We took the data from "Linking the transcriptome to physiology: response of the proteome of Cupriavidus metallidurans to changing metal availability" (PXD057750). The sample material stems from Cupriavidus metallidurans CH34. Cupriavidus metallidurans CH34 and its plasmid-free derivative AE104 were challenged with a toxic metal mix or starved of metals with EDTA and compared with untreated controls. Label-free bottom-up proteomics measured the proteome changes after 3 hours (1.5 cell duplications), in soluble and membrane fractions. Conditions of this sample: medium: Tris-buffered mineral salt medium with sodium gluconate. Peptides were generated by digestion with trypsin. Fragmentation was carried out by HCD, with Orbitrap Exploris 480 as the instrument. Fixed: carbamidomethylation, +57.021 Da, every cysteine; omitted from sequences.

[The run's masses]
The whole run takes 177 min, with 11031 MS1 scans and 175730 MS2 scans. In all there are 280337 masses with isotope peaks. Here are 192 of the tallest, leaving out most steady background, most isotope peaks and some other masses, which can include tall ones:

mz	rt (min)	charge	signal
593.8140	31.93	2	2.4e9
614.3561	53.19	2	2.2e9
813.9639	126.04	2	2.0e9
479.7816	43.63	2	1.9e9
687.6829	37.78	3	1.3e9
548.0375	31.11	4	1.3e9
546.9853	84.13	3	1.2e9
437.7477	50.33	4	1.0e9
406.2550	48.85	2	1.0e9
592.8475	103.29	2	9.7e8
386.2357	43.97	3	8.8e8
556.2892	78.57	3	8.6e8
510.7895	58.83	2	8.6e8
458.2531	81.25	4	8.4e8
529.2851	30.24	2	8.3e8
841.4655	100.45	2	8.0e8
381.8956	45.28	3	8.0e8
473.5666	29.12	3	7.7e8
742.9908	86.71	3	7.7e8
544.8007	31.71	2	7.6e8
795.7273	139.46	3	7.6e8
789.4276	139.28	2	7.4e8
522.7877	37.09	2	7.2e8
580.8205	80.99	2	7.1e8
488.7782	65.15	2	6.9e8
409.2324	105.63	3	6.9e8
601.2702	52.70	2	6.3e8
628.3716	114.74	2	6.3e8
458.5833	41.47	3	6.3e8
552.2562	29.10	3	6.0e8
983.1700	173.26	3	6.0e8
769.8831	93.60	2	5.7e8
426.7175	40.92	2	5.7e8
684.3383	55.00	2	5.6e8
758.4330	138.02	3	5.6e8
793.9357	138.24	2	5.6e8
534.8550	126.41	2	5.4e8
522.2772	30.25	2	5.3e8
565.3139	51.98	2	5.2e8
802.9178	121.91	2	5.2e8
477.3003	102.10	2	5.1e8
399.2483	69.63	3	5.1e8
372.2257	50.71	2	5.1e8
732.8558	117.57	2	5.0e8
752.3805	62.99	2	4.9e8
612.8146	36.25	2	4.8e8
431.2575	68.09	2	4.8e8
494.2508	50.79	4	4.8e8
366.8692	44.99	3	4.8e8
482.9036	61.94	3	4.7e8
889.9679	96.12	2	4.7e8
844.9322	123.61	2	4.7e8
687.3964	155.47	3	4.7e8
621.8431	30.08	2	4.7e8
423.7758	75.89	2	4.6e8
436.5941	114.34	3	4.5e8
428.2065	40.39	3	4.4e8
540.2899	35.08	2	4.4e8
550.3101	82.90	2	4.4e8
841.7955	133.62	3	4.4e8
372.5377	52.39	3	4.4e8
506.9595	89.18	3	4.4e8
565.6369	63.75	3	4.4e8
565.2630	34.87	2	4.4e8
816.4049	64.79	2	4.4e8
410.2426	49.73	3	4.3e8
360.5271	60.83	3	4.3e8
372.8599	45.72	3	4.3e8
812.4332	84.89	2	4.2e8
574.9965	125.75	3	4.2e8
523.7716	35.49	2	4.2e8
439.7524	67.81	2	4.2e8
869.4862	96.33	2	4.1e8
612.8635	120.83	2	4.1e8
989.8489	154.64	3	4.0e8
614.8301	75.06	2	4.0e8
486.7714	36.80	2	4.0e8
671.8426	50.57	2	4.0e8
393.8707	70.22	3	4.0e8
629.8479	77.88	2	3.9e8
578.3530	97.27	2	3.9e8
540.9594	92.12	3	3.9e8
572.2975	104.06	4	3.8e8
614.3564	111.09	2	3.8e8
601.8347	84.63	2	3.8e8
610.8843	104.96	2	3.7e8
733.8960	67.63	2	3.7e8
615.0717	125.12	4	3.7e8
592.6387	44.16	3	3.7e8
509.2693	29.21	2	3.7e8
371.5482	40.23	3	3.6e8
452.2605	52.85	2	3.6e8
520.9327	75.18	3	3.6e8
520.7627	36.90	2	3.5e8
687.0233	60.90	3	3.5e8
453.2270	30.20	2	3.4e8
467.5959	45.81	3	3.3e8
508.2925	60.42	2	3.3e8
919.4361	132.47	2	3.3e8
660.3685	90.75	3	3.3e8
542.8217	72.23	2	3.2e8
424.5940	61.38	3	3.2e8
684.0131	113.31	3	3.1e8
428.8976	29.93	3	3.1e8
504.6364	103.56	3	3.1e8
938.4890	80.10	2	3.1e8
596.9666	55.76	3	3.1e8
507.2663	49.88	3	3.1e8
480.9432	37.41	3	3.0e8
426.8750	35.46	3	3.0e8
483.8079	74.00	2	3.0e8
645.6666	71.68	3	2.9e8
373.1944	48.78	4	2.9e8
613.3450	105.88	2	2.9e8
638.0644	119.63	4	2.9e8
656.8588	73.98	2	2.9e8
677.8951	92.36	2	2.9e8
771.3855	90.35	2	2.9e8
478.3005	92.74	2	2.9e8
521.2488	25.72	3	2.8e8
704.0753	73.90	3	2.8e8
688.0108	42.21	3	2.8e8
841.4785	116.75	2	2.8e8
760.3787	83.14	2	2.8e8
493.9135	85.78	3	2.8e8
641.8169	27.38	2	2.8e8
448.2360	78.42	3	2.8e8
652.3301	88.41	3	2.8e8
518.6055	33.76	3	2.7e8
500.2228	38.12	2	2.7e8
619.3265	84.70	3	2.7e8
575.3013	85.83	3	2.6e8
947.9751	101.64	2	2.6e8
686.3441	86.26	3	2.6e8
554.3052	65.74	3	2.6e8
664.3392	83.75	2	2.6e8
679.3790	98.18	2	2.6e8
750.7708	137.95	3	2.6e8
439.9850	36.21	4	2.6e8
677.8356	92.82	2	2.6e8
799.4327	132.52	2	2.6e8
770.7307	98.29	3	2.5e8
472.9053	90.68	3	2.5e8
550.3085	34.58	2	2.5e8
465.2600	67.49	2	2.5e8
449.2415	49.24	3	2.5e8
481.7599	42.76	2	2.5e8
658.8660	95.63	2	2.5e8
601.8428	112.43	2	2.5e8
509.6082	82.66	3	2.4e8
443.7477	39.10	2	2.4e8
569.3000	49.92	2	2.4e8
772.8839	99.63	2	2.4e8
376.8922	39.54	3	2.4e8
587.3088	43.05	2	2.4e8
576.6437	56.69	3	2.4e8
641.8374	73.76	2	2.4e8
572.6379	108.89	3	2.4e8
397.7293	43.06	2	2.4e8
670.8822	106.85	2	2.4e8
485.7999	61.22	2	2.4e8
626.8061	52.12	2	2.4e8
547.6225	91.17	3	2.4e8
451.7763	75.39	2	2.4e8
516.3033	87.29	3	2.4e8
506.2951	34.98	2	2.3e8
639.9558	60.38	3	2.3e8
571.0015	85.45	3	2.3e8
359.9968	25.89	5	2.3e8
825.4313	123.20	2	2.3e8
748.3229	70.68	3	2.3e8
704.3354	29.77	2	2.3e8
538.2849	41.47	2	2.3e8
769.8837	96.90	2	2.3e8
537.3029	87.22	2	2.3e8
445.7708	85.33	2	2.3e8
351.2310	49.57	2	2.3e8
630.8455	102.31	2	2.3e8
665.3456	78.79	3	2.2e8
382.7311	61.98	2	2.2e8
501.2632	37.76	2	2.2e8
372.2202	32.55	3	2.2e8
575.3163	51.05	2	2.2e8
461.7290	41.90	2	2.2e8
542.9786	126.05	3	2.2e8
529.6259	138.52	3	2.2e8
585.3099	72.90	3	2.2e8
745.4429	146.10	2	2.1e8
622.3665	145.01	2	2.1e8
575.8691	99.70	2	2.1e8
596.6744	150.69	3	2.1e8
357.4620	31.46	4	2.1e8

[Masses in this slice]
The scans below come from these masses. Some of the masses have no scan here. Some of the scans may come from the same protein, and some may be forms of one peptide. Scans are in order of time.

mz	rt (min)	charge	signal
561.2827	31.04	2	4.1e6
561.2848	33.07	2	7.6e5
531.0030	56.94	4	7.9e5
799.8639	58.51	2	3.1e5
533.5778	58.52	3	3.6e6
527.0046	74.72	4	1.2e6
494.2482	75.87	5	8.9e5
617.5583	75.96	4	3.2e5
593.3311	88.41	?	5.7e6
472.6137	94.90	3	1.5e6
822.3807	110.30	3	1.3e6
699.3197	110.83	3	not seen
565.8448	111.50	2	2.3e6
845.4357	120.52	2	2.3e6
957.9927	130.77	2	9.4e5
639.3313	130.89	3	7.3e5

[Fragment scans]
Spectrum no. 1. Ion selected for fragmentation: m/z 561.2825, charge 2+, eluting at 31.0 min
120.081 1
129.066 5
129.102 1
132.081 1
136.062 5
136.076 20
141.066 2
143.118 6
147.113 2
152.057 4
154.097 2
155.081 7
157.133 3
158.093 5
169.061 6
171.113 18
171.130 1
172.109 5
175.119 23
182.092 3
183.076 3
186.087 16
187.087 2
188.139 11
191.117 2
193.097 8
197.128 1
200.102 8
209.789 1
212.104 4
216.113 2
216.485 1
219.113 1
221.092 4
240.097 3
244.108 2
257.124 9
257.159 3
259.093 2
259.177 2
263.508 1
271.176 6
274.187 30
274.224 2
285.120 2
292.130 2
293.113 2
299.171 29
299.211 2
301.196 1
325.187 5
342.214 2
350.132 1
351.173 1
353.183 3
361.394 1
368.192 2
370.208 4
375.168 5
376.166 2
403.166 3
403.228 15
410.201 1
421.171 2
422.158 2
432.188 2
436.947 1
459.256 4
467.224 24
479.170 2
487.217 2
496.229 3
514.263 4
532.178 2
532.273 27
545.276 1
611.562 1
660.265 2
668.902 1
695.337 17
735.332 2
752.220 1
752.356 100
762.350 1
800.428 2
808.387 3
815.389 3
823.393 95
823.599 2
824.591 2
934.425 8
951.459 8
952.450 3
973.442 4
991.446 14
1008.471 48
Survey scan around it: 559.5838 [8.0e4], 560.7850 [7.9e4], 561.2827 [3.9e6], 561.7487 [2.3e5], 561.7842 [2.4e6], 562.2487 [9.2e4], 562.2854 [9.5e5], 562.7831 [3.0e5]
Peptide call: LGQAGYEEVR, probability 99%
Interpreted peaks: 129.066 [internal-AG], 136.076 [imm. Y], 143.118 [a2], 158.093 [y1-NH3], 171.113 [b2], 172.109 [internal-QA-CO], 175.119 [y1], 186.087 [internal-GQ], 193.097 [internal-GY-CO], 200.102 [internal-QA], 221.092 [internal-GY], 257.124 [internal-GQA], 257.159 [y2-NH3], 259.093 [internal-EE], 271.176 [a3], 274.187 [y2], 292.130 [internal-AGY], 293.113 [internal-YE], 299.171 [b3], 342.214 [a4], 350.132 [internal-GYE], 353.183 [b4-NH3], 370.208 [b4], 403.228 [y3], 410.201 [b5-NH3], 421.171 [internal-AGYE], 422.158 [internal-YEE], 467.224 [y8-H2O++], 496.229 [y9-NH3++], 514.263 [y4-H2O], 532.273 [y4], 695.337 [y5], 735.332 [y6-NH3], 752.356 [y6], 823.393 [y7], 934.425 [y8-NH3], 951.459 [y8], 991.446 [y9-NH3], 1008.471 [y9]

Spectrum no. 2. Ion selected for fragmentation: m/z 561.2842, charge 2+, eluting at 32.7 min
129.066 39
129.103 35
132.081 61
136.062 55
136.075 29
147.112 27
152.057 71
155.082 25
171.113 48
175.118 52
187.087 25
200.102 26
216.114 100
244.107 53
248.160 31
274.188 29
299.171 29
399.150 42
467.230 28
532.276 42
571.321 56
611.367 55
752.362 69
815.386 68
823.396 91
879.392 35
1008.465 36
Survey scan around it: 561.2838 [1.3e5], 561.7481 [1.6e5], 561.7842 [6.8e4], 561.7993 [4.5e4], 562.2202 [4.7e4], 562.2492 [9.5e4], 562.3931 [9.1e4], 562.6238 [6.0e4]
Same precursor as scan 1, but 2 min later. Recurring here: scan 1's b2, b3, y1, y2, y4, y6, y7 and y9.
Peptide call: LGQAGYEEVR, probability 99%
Interpreted peaks: 136.075 [imm. Y], 171.113 [b2], 175.118 [y1], 274.188 [y2], 299.171 [b3], 467.230 [y8-H2O++], 532.276 [y4], 752.362 [y6], 823.396 [y7], 1008.465 [y9]

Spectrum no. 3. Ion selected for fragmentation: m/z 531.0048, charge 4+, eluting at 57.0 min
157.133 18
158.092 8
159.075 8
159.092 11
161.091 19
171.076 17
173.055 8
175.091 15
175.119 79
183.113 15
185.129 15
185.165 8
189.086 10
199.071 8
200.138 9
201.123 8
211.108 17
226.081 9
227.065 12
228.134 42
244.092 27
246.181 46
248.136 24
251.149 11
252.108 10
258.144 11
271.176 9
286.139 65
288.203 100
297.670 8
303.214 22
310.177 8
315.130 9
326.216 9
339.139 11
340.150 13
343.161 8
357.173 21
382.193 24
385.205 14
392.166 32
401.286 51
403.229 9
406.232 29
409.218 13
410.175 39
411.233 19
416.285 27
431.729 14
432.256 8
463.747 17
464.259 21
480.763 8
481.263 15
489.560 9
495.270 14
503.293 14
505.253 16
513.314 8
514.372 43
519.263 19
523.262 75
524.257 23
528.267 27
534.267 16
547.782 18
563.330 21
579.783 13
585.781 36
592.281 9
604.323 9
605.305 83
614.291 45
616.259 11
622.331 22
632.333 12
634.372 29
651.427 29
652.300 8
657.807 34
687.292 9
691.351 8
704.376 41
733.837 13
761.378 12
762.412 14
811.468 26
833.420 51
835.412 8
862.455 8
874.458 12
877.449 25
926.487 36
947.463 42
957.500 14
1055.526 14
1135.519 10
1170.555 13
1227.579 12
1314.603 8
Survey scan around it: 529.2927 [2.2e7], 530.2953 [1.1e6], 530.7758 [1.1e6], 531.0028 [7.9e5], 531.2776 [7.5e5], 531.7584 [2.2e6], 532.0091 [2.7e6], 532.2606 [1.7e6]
Peptide call: KEDQDAYLHM(ox)LEEAEKR, probability 90%
Interpreted peaks: 158.092 [y1-NH3], 175.119 [y1], 258.144 [b2], 303.214 [y2], 432.256 [y3], 503.293 [y4], 547.782 [y9-CH4SO++], 579.783 [y9++], 616.259 [b5], 632.333 [y5], 687.292 [b6], 761.378 [y6], 874.458 [y7], 957.500 [y8-CH4SO]
Likely also present: INEVAMDLR, charge 2, m/z 530.78; its peaks: 228.134 [b2], 288.203 [y2], 403.229 [y3], 534.267 [y4], 605.305 [y5], 704.376 [y6], 833.420 [y7], 947.463 [y8]

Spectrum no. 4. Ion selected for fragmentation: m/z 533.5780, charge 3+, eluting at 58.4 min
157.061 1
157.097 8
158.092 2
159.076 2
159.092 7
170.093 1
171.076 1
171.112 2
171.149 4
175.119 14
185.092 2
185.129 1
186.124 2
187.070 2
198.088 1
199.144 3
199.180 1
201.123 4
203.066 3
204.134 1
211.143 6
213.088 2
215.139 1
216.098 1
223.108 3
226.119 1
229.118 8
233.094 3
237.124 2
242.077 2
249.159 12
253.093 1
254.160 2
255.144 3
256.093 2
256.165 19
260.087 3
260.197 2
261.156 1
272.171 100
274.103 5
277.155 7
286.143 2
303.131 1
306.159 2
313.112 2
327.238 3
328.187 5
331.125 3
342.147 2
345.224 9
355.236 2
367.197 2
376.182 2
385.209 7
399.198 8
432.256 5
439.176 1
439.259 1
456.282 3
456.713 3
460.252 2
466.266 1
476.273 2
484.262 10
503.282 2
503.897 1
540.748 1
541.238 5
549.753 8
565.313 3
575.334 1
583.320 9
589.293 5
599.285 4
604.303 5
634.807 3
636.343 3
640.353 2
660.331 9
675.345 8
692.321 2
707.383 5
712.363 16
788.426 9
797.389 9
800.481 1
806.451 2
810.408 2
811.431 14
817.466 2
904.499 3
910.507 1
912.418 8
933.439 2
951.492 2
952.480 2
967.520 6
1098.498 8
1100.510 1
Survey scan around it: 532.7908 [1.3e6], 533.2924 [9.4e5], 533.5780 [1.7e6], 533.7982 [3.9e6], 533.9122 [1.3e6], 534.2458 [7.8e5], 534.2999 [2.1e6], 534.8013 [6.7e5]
Peptide call: AGSDAVWDHAEDGLR, probability 99%
Interpreted peaks: 158.092 [y1-NH3], 159.092 [imm. W], 175.119 [y1], 198.088 [b3-H2O], 216.098 [b3], 242.077 [internal-GSD-H2O], 256.093 [internal-SDA-H2O], 260.087 [internal-GSD], 274.103 [internal-SDA], 286.143 [y5-H2O++], 303.131 [a4], 313.112 [b4-H2O], 331.125 [b4], 345.224 [y3], 399.198 [y7++], 439.176 [internal-WDH], 456.713 [y8++], 460.252 [y4], 540.748 [y9-H2O++], 541.238 [y9-NH3++], 549.753 [y9++], 589.293 [y5], 599.285 [y10++], 634.807 [y11++], 660.331 [y6], 692.321 [y12++], 797.389 [y7], 912.418 [y8], 1098.498 [y9]

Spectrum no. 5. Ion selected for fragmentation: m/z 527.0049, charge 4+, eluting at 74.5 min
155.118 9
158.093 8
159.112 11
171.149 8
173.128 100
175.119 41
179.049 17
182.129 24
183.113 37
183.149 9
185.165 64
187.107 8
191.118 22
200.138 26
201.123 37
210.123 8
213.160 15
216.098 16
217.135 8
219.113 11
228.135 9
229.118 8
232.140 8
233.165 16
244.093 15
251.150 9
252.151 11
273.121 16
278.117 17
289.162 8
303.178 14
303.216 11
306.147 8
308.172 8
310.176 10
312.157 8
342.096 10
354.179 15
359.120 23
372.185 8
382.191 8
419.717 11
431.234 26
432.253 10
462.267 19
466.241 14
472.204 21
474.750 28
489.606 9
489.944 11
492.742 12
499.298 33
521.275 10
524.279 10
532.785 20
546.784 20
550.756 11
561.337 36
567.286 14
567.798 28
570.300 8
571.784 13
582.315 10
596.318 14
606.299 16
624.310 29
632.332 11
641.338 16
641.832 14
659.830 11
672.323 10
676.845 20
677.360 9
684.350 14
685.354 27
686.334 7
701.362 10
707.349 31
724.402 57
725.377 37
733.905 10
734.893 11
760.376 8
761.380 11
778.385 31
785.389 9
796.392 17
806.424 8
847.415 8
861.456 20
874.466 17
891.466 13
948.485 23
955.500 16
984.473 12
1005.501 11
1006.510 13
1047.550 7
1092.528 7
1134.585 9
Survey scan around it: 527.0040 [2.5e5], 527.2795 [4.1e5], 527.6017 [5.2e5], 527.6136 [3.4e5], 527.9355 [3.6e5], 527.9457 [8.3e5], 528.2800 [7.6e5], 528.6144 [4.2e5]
Relative to scan 3, the neutral mass is about 16.00 Da lighter. The peaks in common include scan 3's y1, y2, y3, y5, y6 and y7. Moved by the same mass, divided by the ion's charge: that scan's y9++ to 571.784.
Peptide call: KEDQDAYLHMLEEAEKR, probability 90%
Interpreted peaks: 158.093 [y1-NH3], 175.119 [y1], 252.151 [y4++], 303.216 [y2], 372.185 [y6-H2O++], 432.253 [y3], 550.756 [b9++], 571.784 [y9++], 632.332 [y5], 761.380 [y6], 874.466 [y7], 1005.501 [y8], 1006.510 [y8 isotope]
Likely also present: QVAFSVSHYVSTVR, charge 3, m/z 527.28; its peaks: 228.135 [b2], 462.267 [y4], 561.337 [y5], 724.402 [y6], 861.456 [y7], 948.485 [y8], 1134.585 [y10]

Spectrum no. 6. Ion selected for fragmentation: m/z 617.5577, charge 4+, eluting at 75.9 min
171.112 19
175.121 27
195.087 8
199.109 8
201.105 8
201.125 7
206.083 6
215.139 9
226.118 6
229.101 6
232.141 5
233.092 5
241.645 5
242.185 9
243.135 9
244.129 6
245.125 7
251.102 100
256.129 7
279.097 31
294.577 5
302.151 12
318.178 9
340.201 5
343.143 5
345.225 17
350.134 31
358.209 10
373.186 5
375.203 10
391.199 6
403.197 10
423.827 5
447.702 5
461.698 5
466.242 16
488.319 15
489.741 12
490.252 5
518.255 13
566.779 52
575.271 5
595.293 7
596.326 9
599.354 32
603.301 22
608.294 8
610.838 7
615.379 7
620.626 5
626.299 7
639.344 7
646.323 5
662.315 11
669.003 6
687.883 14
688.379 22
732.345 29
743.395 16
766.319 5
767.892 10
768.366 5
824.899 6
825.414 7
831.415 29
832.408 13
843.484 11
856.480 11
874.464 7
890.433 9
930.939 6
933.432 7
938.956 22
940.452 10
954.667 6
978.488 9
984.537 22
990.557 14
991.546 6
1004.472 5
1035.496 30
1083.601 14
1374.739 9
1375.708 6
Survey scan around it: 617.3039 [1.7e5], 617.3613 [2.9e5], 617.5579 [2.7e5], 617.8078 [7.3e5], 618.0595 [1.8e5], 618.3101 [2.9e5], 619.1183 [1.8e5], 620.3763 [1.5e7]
Peptide call: DYAIKPMNCPGHVQIFNHGLR, probability 99%
Interpreted peaks: 175.121 [y1], 241.645 [y4++], 251.102 [a2], 279.097 [b2], 343.143 [internal-PMN], 345.225 [y3], 350.134 [b3], 375.203 [internal-IFN], 596.326 [y5], 610.838 [y10++], 626.299 [y16+++], 639.344 [y11++], 669.003 [y17+++], 687.883 [y12++], 688.379 [b6], 743.395 [y6], 767.892 [y13++], 824.899 [y14++], 856.480 [y7], 890.433 [y15++], 933.432 [b8], 938.956 [y16++], 984.537 [y8], 1083.601 [y9], 1374.739 [y12]

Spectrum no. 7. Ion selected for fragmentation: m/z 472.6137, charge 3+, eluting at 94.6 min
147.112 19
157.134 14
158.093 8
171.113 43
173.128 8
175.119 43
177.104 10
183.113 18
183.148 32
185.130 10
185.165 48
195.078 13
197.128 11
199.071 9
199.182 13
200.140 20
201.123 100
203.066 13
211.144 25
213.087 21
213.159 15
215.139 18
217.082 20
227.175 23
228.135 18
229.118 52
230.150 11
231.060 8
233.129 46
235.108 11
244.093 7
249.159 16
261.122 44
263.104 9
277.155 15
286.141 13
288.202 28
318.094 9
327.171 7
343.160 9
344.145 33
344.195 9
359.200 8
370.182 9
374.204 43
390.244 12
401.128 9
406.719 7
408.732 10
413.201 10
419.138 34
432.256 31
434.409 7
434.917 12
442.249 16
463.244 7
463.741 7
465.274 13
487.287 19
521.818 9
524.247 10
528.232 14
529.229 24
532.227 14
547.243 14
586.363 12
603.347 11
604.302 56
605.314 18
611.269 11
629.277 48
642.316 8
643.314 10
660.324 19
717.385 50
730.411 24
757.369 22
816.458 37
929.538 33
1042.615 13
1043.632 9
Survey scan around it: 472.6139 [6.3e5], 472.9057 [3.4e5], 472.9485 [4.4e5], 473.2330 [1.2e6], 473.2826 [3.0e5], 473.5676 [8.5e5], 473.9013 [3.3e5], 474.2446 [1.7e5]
Peptide call: IPYLLVIGDKER, probability 99%
Interpreted peaks: 158.093 [y1-NH3], 175.119 [y1], 183.148 [a2], 211.144 [b2], 286.141 [internal-IGD], 359.200 [y6++], 374.204 [b3], 408.732 [y7++], 432.256 [y3], 434.917 [y11+++], 465.274 [y8++], 487.287 [b4], 521.818 [y9++], 586.363 [internal-PYLLV], 603.347 [y10++], 604.302 [y5], 717.385 [y6], 816.458 [y7], 929.538 [y8], 1042.615 [y9]

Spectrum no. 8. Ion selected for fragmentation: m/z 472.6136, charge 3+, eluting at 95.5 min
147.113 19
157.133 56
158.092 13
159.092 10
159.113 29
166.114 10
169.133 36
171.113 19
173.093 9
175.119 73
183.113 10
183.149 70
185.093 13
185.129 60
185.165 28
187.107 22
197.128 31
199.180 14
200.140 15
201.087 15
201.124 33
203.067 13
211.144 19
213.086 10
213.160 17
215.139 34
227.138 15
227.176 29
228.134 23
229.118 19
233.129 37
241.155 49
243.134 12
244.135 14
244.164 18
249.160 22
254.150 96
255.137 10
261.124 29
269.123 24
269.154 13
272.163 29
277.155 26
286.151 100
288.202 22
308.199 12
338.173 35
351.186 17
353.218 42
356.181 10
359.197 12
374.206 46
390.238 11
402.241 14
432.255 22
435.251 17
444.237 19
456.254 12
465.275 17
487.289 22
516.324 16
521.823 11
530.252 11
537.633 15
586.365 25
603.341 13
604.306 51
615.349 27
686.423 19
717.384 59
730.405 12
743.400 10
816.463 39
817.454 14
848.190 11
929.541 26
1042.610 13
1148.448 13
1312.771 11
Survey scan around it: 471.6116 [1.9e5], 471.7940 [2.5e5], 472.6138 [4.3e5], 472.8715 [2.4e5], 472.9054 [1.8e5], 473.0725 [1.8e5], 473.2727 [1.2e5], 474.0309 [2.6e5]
The same precursor as scan 7. Recurring here: scan 7's y6, y6++, y7, y8, y8++, y9, y9++ and y10++.
Peptide call: IPYLLVIGDKER, probability 99%
Interpreted peaks: 158.092 [y1-NH3], 175.119 [y1], 183.149 [a2], 211.144 [b2], 286.151 [y2-H2O], 359.197 [y6++], 374.206 [b3], 390.238 [internal-YLL], 432.255 [y3], 465.275 [y8++], 487.289 [b4], 521.823 [y9++], 530.252 [y4-NH3], 603.341 [y10++], 604.306 [y5], 717.384 [y6], 816.463 [y7], 929.541 [y8], 1042.610 [y9]

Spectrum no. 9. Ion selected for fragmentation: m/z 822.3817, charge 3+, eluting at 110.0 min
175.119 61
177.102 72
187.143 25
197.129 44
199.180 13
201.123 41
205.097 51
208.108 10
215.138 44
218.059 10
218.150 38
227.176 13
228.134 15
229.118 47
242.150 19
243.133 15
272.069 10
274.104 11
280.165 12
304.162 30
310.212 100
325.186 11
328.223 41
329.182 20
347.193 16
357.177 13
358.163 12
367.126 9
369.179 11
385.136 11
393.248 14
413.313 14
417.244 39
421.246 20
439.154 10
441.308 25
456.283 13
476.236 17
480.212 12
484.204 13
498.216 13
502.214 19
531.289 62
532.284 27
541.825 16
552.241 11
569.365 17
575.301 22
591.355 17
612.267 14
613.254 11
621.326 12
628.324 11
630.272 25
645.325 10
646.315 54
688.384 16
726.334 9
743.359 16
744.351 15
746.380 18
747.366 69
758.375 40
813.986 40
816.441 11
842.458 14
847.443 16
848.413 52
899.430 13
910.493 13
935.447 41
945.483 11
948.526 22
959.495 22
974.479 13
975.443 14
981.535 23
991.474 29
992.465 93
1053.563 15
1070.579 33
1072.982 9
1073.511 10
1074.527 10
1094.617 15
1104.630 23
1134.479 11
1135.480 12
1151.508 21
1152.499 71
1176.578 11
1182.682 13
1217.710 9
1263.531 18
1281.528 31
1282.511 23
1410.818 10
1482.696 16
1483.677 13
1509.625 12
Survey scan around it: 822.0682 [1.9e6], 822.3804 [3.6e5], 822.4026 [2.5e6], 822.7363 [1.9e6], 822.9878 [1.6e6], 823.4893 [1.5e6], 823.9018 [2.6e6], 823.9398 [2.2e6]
Peptide call: GFVQDDAHIFCTEEQIVEEAK, probability 99%
Interpreted peaks: 177.102 [a2], 201.123 [y2-NH3], 205.097 [b2], 218.150 [y2], 304.162 [b3], 329.182 [y3-H2O], 347.193 [y3], 476.236 [y4], 575.301 [y5], 688.384 [y6], 816.441 [y7], 945.483 [y8], 1072.982 [y18-NH3++], 1074.527 [y9], 1151.508 [b20-NH3++], 1482.696 [y12]

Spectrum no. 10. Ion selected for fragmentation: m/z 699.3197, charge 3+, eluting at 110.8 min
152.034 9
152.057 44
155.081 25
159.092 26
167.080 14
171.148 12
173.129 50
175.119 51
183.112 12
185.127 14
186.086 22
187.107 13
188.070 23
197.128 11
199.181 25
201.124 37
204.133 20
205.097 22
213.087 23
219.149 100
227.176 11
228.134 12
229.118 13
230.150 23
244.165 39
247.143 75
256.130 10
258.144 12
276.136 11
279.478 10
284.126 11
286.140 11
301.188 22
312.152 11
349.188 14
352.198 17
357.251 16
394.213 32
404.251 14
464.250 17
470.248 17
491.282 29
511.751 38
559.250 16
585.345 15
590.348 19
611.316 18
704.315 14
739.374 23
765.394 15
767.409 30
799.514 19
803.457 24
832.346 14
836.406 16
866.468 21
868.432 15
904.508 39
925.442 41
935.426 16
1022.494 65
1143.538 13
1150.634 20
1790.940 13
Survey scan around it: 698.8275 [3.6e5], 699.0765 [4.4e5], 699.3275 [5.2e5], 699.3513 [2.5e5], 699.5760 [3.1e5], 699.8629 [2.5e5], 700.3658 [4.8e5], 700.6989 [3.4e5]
Peptide call: ACGVEWEELPGEGAFYGPK, probability 90%
Interpreted peaks: 159.092 [imm. W], 244.165 [y2], 276.136 [internal-GAF], 284.126 [internal-PGE], 286.140 [internal-GVE], 301.188 [y3], 464.250 [y4], 511.751 [y10++], 559.250 [internal-PGEGAF], 611.316 [y5], 739.374 [y7], 868.432 [y8], 925.442 [y9], 1022.494 [y10]
Likely also present: FVFVTGGVVSSLGK, charge 2, m/z 698.90; its peaks: 204.133 [y2], 247.143 [b2], 394.213 [b3], 404.251 [y4], 491.282 [y5], 590.348 [y6], 803.457 [y9], 904.508 [y10]

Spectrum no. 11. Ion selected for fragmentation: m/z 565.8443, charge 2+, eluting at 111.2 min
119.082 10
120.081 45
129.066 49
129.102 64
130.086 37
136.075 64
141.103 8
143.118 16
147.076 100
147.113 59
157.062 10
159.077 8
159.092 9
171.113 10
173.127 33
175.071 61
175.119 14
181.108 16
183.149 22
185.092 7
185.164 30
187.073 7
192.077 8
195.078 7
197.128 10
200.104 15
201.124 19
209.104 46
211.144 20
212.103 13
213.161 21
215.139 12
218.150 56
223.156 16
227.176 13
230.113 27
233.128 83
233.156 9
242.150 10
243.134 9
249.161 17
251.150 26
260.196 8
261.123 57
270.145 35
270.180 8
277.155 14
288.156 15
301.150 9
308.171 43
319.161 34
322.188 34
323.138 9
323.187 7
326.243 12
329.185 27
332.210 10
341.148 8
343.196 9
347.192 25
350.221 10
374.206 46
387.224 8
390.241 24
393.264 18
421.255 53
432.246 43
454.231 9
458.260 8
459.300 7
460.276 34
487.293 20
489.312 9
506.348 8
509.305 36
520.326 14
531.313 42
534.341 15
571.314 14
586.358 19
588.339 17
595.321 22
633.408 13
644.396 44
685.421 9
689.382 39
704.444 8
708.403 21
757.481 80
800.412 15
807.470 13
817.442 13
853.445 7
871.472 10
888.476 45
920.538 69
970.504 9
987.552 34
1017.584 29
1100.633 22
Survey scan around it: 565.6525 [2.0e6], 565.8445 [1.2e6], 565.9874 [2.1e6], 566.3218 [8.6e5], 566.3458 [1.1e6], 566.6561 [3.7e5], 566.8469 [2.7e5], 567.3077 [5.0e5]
Against scan 8, this peptide measures about 285.14 Da lighter. Shared peaks include that scan's b2, b3 and b4. Moved by the same mass: scan 8's y3 to 147.113 (y1 here), y5 to 319.161 (y3 here), y6 to 432.246 (y4 here), y7 to 531.313 (y5 here), y8 to 644.396 (y6 here).
Peptide call: IPYLLVIGDK, probability 99%
Interpreted peaks: 129.102 [y1-H2O], 130.086 [y1-NH3], 136.075 [imm. Y], 147.113 [y1], 183.149 [a2], 211.144 [b2], 270.180 [internal-VIG], 301.150 [y3-H2O], 319.161 [y3], 326.243 [internal-LLV], 374.206 [b3], 390.241 [internal-YLL], 432.246 [y4], 487.293 [b4], 509.305 [y9++], 531.313 [y5], 586.358 [internal-PYLLV], 644.396 [y6], 757.481 [y7], 920.538 [y8], 1017.584 [y9]
Likely also present: SSLVAHLVAQTQLEAK, charge 3, m/z 565.65; its peaks: 175.071 [b2], 218.150 [y2], 288.156 [b3], 347.192 [y3], 387.224 [b4], 458.260 [b5], 460.276 [y4], 588.339 [y5], 595.321 [b6], 689.382 [y6], 708.403 [b7], 807.470 [b8], 817.442 [y7], 888.476 [y8], 987.552 [y9], 1100.633 [y10]

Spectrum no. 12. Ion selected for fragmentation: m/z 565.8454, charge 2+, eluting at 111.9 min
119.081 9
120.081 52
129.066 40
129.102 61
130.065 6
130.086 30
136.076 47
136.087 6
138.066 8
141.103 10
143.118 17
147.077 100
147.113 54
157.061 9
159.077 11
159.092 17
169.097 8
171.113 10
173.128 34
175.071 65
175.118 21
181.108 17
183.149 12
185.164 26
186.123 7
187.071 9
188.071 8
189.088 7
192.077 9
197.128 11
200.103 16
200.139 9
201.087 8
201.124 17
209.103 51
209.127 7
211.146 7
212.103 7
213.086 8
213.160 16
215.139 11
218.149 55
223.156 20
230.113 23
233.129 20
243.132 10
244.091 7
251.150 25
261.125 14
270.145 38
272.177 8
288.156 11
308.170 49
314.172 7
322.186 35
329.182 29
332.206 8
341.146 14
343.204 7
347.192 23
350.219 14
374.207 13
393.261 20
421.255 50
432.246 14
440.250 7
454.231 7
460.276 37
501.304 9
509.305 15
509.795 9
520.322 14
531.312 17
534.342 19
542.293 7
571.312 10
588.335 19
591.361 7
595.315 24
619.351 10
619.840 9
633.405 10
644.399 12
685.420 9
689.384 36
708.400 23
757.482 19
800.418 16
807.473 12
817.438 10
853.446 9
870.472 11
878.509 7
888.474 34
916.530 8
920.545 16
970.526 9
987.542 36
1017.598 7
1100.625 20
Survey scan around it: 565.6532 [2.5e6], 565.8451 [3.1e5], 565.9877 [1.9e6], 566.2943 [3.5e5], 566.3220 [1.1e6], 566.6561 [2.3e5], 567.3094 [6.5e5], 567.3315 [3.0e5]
The same precursor as scan 11. Recurring here: that scan's y1, y4, y5, y6, y7, y8, y9 and y9++.
Peptide call: IPYLLVIGDK, probability 90%
Interpreted peaks: 129.102 [y1-H2O], 130.086 [y1-NH3], 136.076 [imm. Y], 147.113 [y1], 183.149 [a2], 211.146 [b2], 374.207 [b3], 432.246 [y4], 509.305 [y9++], 531.312 [y5], 644.399 [y6], 757.482 [y7], 920.545 [y8], 1017.598 [y9]
Likely also present: SSLVAHLVAQTQLEAK, charge 3, m/z 565.65; its peaks: 175.071 [b2], 218.149 [y2], 288.156 [b3], 347.192 [y3], 460.276 [y4], 588.335 [y5], 689.384 [y6], 708.400 [b7], 807.473 [b8], 817.438 [y7], 878.509 [b9], 888.474 [y8], 987.542 [y9], 1100.625 [y10]

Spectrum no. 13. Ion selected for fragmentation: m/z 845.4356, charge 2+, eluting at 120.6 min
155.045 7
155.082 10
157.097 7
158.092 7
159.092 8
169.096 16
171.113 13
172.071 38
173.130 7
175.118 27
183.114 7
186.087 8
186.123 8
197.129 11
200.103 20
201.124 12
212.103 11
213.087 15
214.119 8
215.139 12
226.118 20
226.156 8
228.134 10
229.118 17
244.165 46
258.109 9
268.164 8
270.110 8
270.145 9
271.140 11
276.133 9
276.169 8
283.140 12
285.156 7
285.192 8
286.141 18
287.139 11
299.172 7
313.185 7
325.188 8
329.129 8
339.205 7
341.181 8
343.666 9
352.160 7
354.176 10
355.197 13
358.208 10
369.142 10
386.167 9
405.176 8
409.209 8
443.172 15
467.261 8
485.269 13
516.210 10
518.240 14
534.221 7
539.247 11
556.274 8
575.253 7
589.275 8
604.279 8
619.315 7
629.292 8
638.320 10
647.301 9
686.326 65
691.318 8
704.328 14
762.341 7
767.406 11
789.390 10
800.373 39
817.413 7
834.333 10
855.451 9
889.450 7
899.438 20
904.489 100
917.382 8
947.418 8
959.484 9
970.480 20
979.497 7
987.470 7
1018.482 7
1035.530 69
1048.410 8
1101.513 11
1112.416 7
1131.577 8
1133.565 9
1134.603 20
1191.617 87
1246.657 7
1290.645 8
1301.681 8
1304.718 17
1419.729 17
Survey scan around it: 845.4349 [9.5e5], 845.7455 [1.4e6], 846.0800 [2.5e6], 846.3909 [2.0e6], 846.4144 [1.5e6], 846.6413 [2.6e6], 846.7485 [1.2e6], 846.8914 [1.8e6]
Peptide call: GNVDLGVMPVSAFVER, probability 99%
Interpreted peaks: 155.045 [b2-NH3], 158.092 [y1-NH3], 172.071 [b2], 175.118 [y1], 271.140 [b3], 286.141 [internal-DLG], 287.139 [y2-NH3], 355.197 [internal-PVSA], 369.142 [b4-NH3], 386.167 [b4], 539.247 [b6-NH3], 556.274 [b6], 638.320 [b7-NH3], 904.489 [y8], 1035.530 [y9], 1134.603 [y10], 1191.617 [y11], 1304.718 [y12], 1419.729 [y13]
Likely also present: AAPDGYTIGISTVSTMAVNPACNPK, charge 3, m/z 845.75; its peaks: 244.165 [y2], 358.208 [y3], 518.240 [y4], 589.275 [y5], 686.326 [y6], 800.373 [y7], 899.438 [y8], 959.484 [b10], 970.480 [y9], 1101.513 [y10]

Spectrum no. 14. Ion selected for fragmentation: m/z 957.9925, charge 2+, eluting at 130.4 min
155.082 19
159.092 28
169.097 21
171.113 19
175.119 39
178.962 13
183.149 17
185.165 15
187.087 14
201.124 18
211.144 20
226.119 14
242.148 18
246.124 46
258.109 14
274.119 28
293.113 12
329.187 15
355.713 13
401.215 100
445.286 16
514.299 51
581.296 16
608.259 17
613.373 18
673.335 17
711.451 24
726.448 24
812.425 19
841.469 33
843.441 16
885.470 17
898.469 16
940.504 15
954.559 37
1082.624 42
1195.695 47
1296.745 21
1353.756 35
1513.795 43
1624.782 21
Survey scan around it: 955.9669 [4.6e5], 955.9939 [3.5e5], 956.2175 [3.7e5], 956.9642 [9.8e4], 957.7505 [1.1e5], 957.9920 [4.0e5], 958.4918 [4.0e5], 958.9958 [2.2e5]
Peptide call: SWQCGTLQLDLVLPER, probability 99%
Interpreted peaks: 159.092 [imm. W], 175.119 [y1], 183.149 [internal-LP-CO], 211.144 [internal-LP], 242.148 [internal-LQ], 246.124 [a2], 274.119 [b2], 401.215 [y3], 514.299 [y4], 613.373 [y5], 726.448 [y6], 812.425 [y14-H2O++], 841.469 [y7], 954.559 [y8], 1082.624 [y9], 1195.695 [y10], 1296.745 [y11], 1353.756 [y12], 1513.795 [y13]

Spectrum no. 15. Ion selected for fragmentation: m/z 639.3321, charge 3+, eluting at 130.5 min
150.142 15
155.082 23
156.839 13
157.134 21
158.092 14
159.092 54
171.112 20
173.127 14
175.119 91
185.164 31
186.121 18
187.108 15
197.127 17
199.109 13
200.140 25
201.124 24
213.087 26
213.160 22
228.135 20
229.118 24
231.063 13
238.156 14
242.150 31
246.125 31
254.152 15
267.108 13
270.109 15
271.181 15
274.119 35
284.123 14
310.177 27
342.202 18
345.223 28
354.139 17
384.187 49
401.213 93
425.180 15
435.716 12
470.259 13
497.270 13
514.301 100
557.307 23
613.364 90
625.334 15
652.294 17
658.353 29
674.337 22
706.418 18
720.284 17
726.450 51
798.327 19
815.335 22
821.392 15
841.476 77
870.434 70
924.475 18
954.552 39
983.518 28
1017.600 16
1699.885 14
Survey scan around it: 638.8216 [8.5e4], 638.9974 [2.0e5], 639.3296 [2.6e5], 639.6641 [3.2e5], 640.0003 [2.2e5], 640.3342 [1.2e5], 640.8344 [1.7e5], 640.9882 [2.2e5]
Peptide call: SWQCGTLQLDLVLPER at M+1, probability 99%
Interpreted peaks: 158.092 [y1-NH3], 159.092 [imm. W], 175.119 [y1], 185.164 [internal-LV-CO], 201.124 [internal-LD-CO], 213.160 [internal-LV], 229.118 [internal-LD], 242.150 [internal-LQ], 246.125 [a2], 274.119 [b2], 342.202 [internal-LDL], 384.187 [y3-NH3], 401.213 [y3], 470.259 [internal-LQLD], 497.270 [y4-NH3], 514.301 [y4], 613.364 [y5], 720.284 [b6], 726.450 [y6], 841.476 [y7], 954.552 [y8]

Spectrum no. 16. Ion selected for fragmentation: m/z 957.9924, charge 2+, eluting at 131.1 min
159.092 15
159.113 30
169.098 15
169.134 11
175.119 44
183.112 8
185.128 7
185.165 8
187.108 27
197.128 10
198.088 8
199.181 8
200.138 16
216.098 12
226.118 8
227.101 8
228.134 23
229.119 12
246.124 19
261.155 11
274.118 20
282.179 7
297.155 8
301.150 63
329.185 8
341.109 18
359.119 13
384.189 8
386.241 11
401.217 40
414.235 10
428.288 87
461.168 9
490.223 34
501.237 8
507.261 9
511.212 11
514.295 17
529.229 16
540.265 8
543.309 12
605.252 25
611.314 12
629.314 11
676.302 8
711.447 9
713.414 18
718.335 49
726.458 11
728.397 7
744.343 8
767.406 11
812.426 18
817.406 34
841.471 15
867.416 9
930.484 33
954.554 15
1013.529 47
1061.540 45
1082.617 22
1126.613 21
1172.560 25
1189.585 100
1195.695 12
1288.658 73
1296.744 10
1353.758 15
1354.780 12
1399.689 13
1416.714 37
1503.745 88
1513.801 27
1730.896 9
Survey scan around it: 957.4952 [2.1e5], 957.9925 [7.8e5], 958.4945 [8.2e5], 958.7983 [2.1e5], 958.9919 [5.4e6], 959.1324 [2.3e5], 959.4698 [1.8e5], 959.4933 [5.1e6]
Same precursor as scan 14. Recurring here: that scan's y6, y7, y8, y9, y10, y11, y12 and y13.
Peptide call: SWQCGTLQLDLVLPER, probability 99%
Interpreted peaks: 159.092 [imm. W], 175.119 [y1], 246.124 [a2], 274.118 [b2], 384.189 [y3-NH3], 401.217 [y3], 514.295 [y4], 726.458 [y6], 812.426 [y14-H2O++], 841.471 [y7], 954.554 [y8], 1082.617 [y9], 1195.695 [y10], 1296.744 [y11], 1353.758 [y12], 1513.801 [y13]

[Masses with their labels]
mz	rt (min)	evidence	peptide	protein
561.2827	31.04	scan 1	LGQAGYEEVR	thrS
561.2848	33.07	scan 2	LGQAGYEEVR	thrS
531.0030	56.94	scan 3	KEDQDAYLHM(ox)LEEAEKR	thrS
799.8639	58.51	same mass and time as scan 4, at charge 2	AGSDAVWDHAEDGLR	thrS
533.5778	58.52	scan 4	AGSDAVWDHAEDGLR	thrS
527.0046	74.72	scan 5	KEDQDAYLHMLEEAEKR	thrS
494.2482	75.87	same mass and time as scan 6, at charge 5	DYAIKPMNCPGHVQIFNHGLR	thrS
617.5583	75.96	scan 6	DYAIKPMNCPGHVQIFNHGLR	thrS
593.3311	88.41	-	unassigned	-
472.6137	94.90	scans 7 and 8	IPYLLVIGDKER	thrS
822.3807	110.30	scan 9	GFVQDDAHIFCTEEQIVEEAK	thrS
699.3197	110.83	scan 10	ACGVEWEELPGEGAFYGPK	thrS
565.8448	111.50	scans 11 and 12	IPYLLVIGDK	thrS
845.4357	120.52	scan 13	GNVDLGVMPVSAFVER	thrS
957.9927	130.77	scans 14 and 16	SWQCGTLQLDLVLPER	thrS
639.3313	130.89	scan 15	SWQCGTLQLDLVLPER at M+1	thrS

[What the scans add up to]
- Scans 1, 2, 3, 4, 5, 6, 7, 8, 9, 10, 11, 12, 13, 14, 15 and 16: 10 peptides of Threonine--tRNA ligase (thrS, Q1LP80). These scans cover residues 253-269, 312-321, 353-373, 405-425, 455-469, 474-492, 504-519, 617-628 and 639-654 of its 663 residues.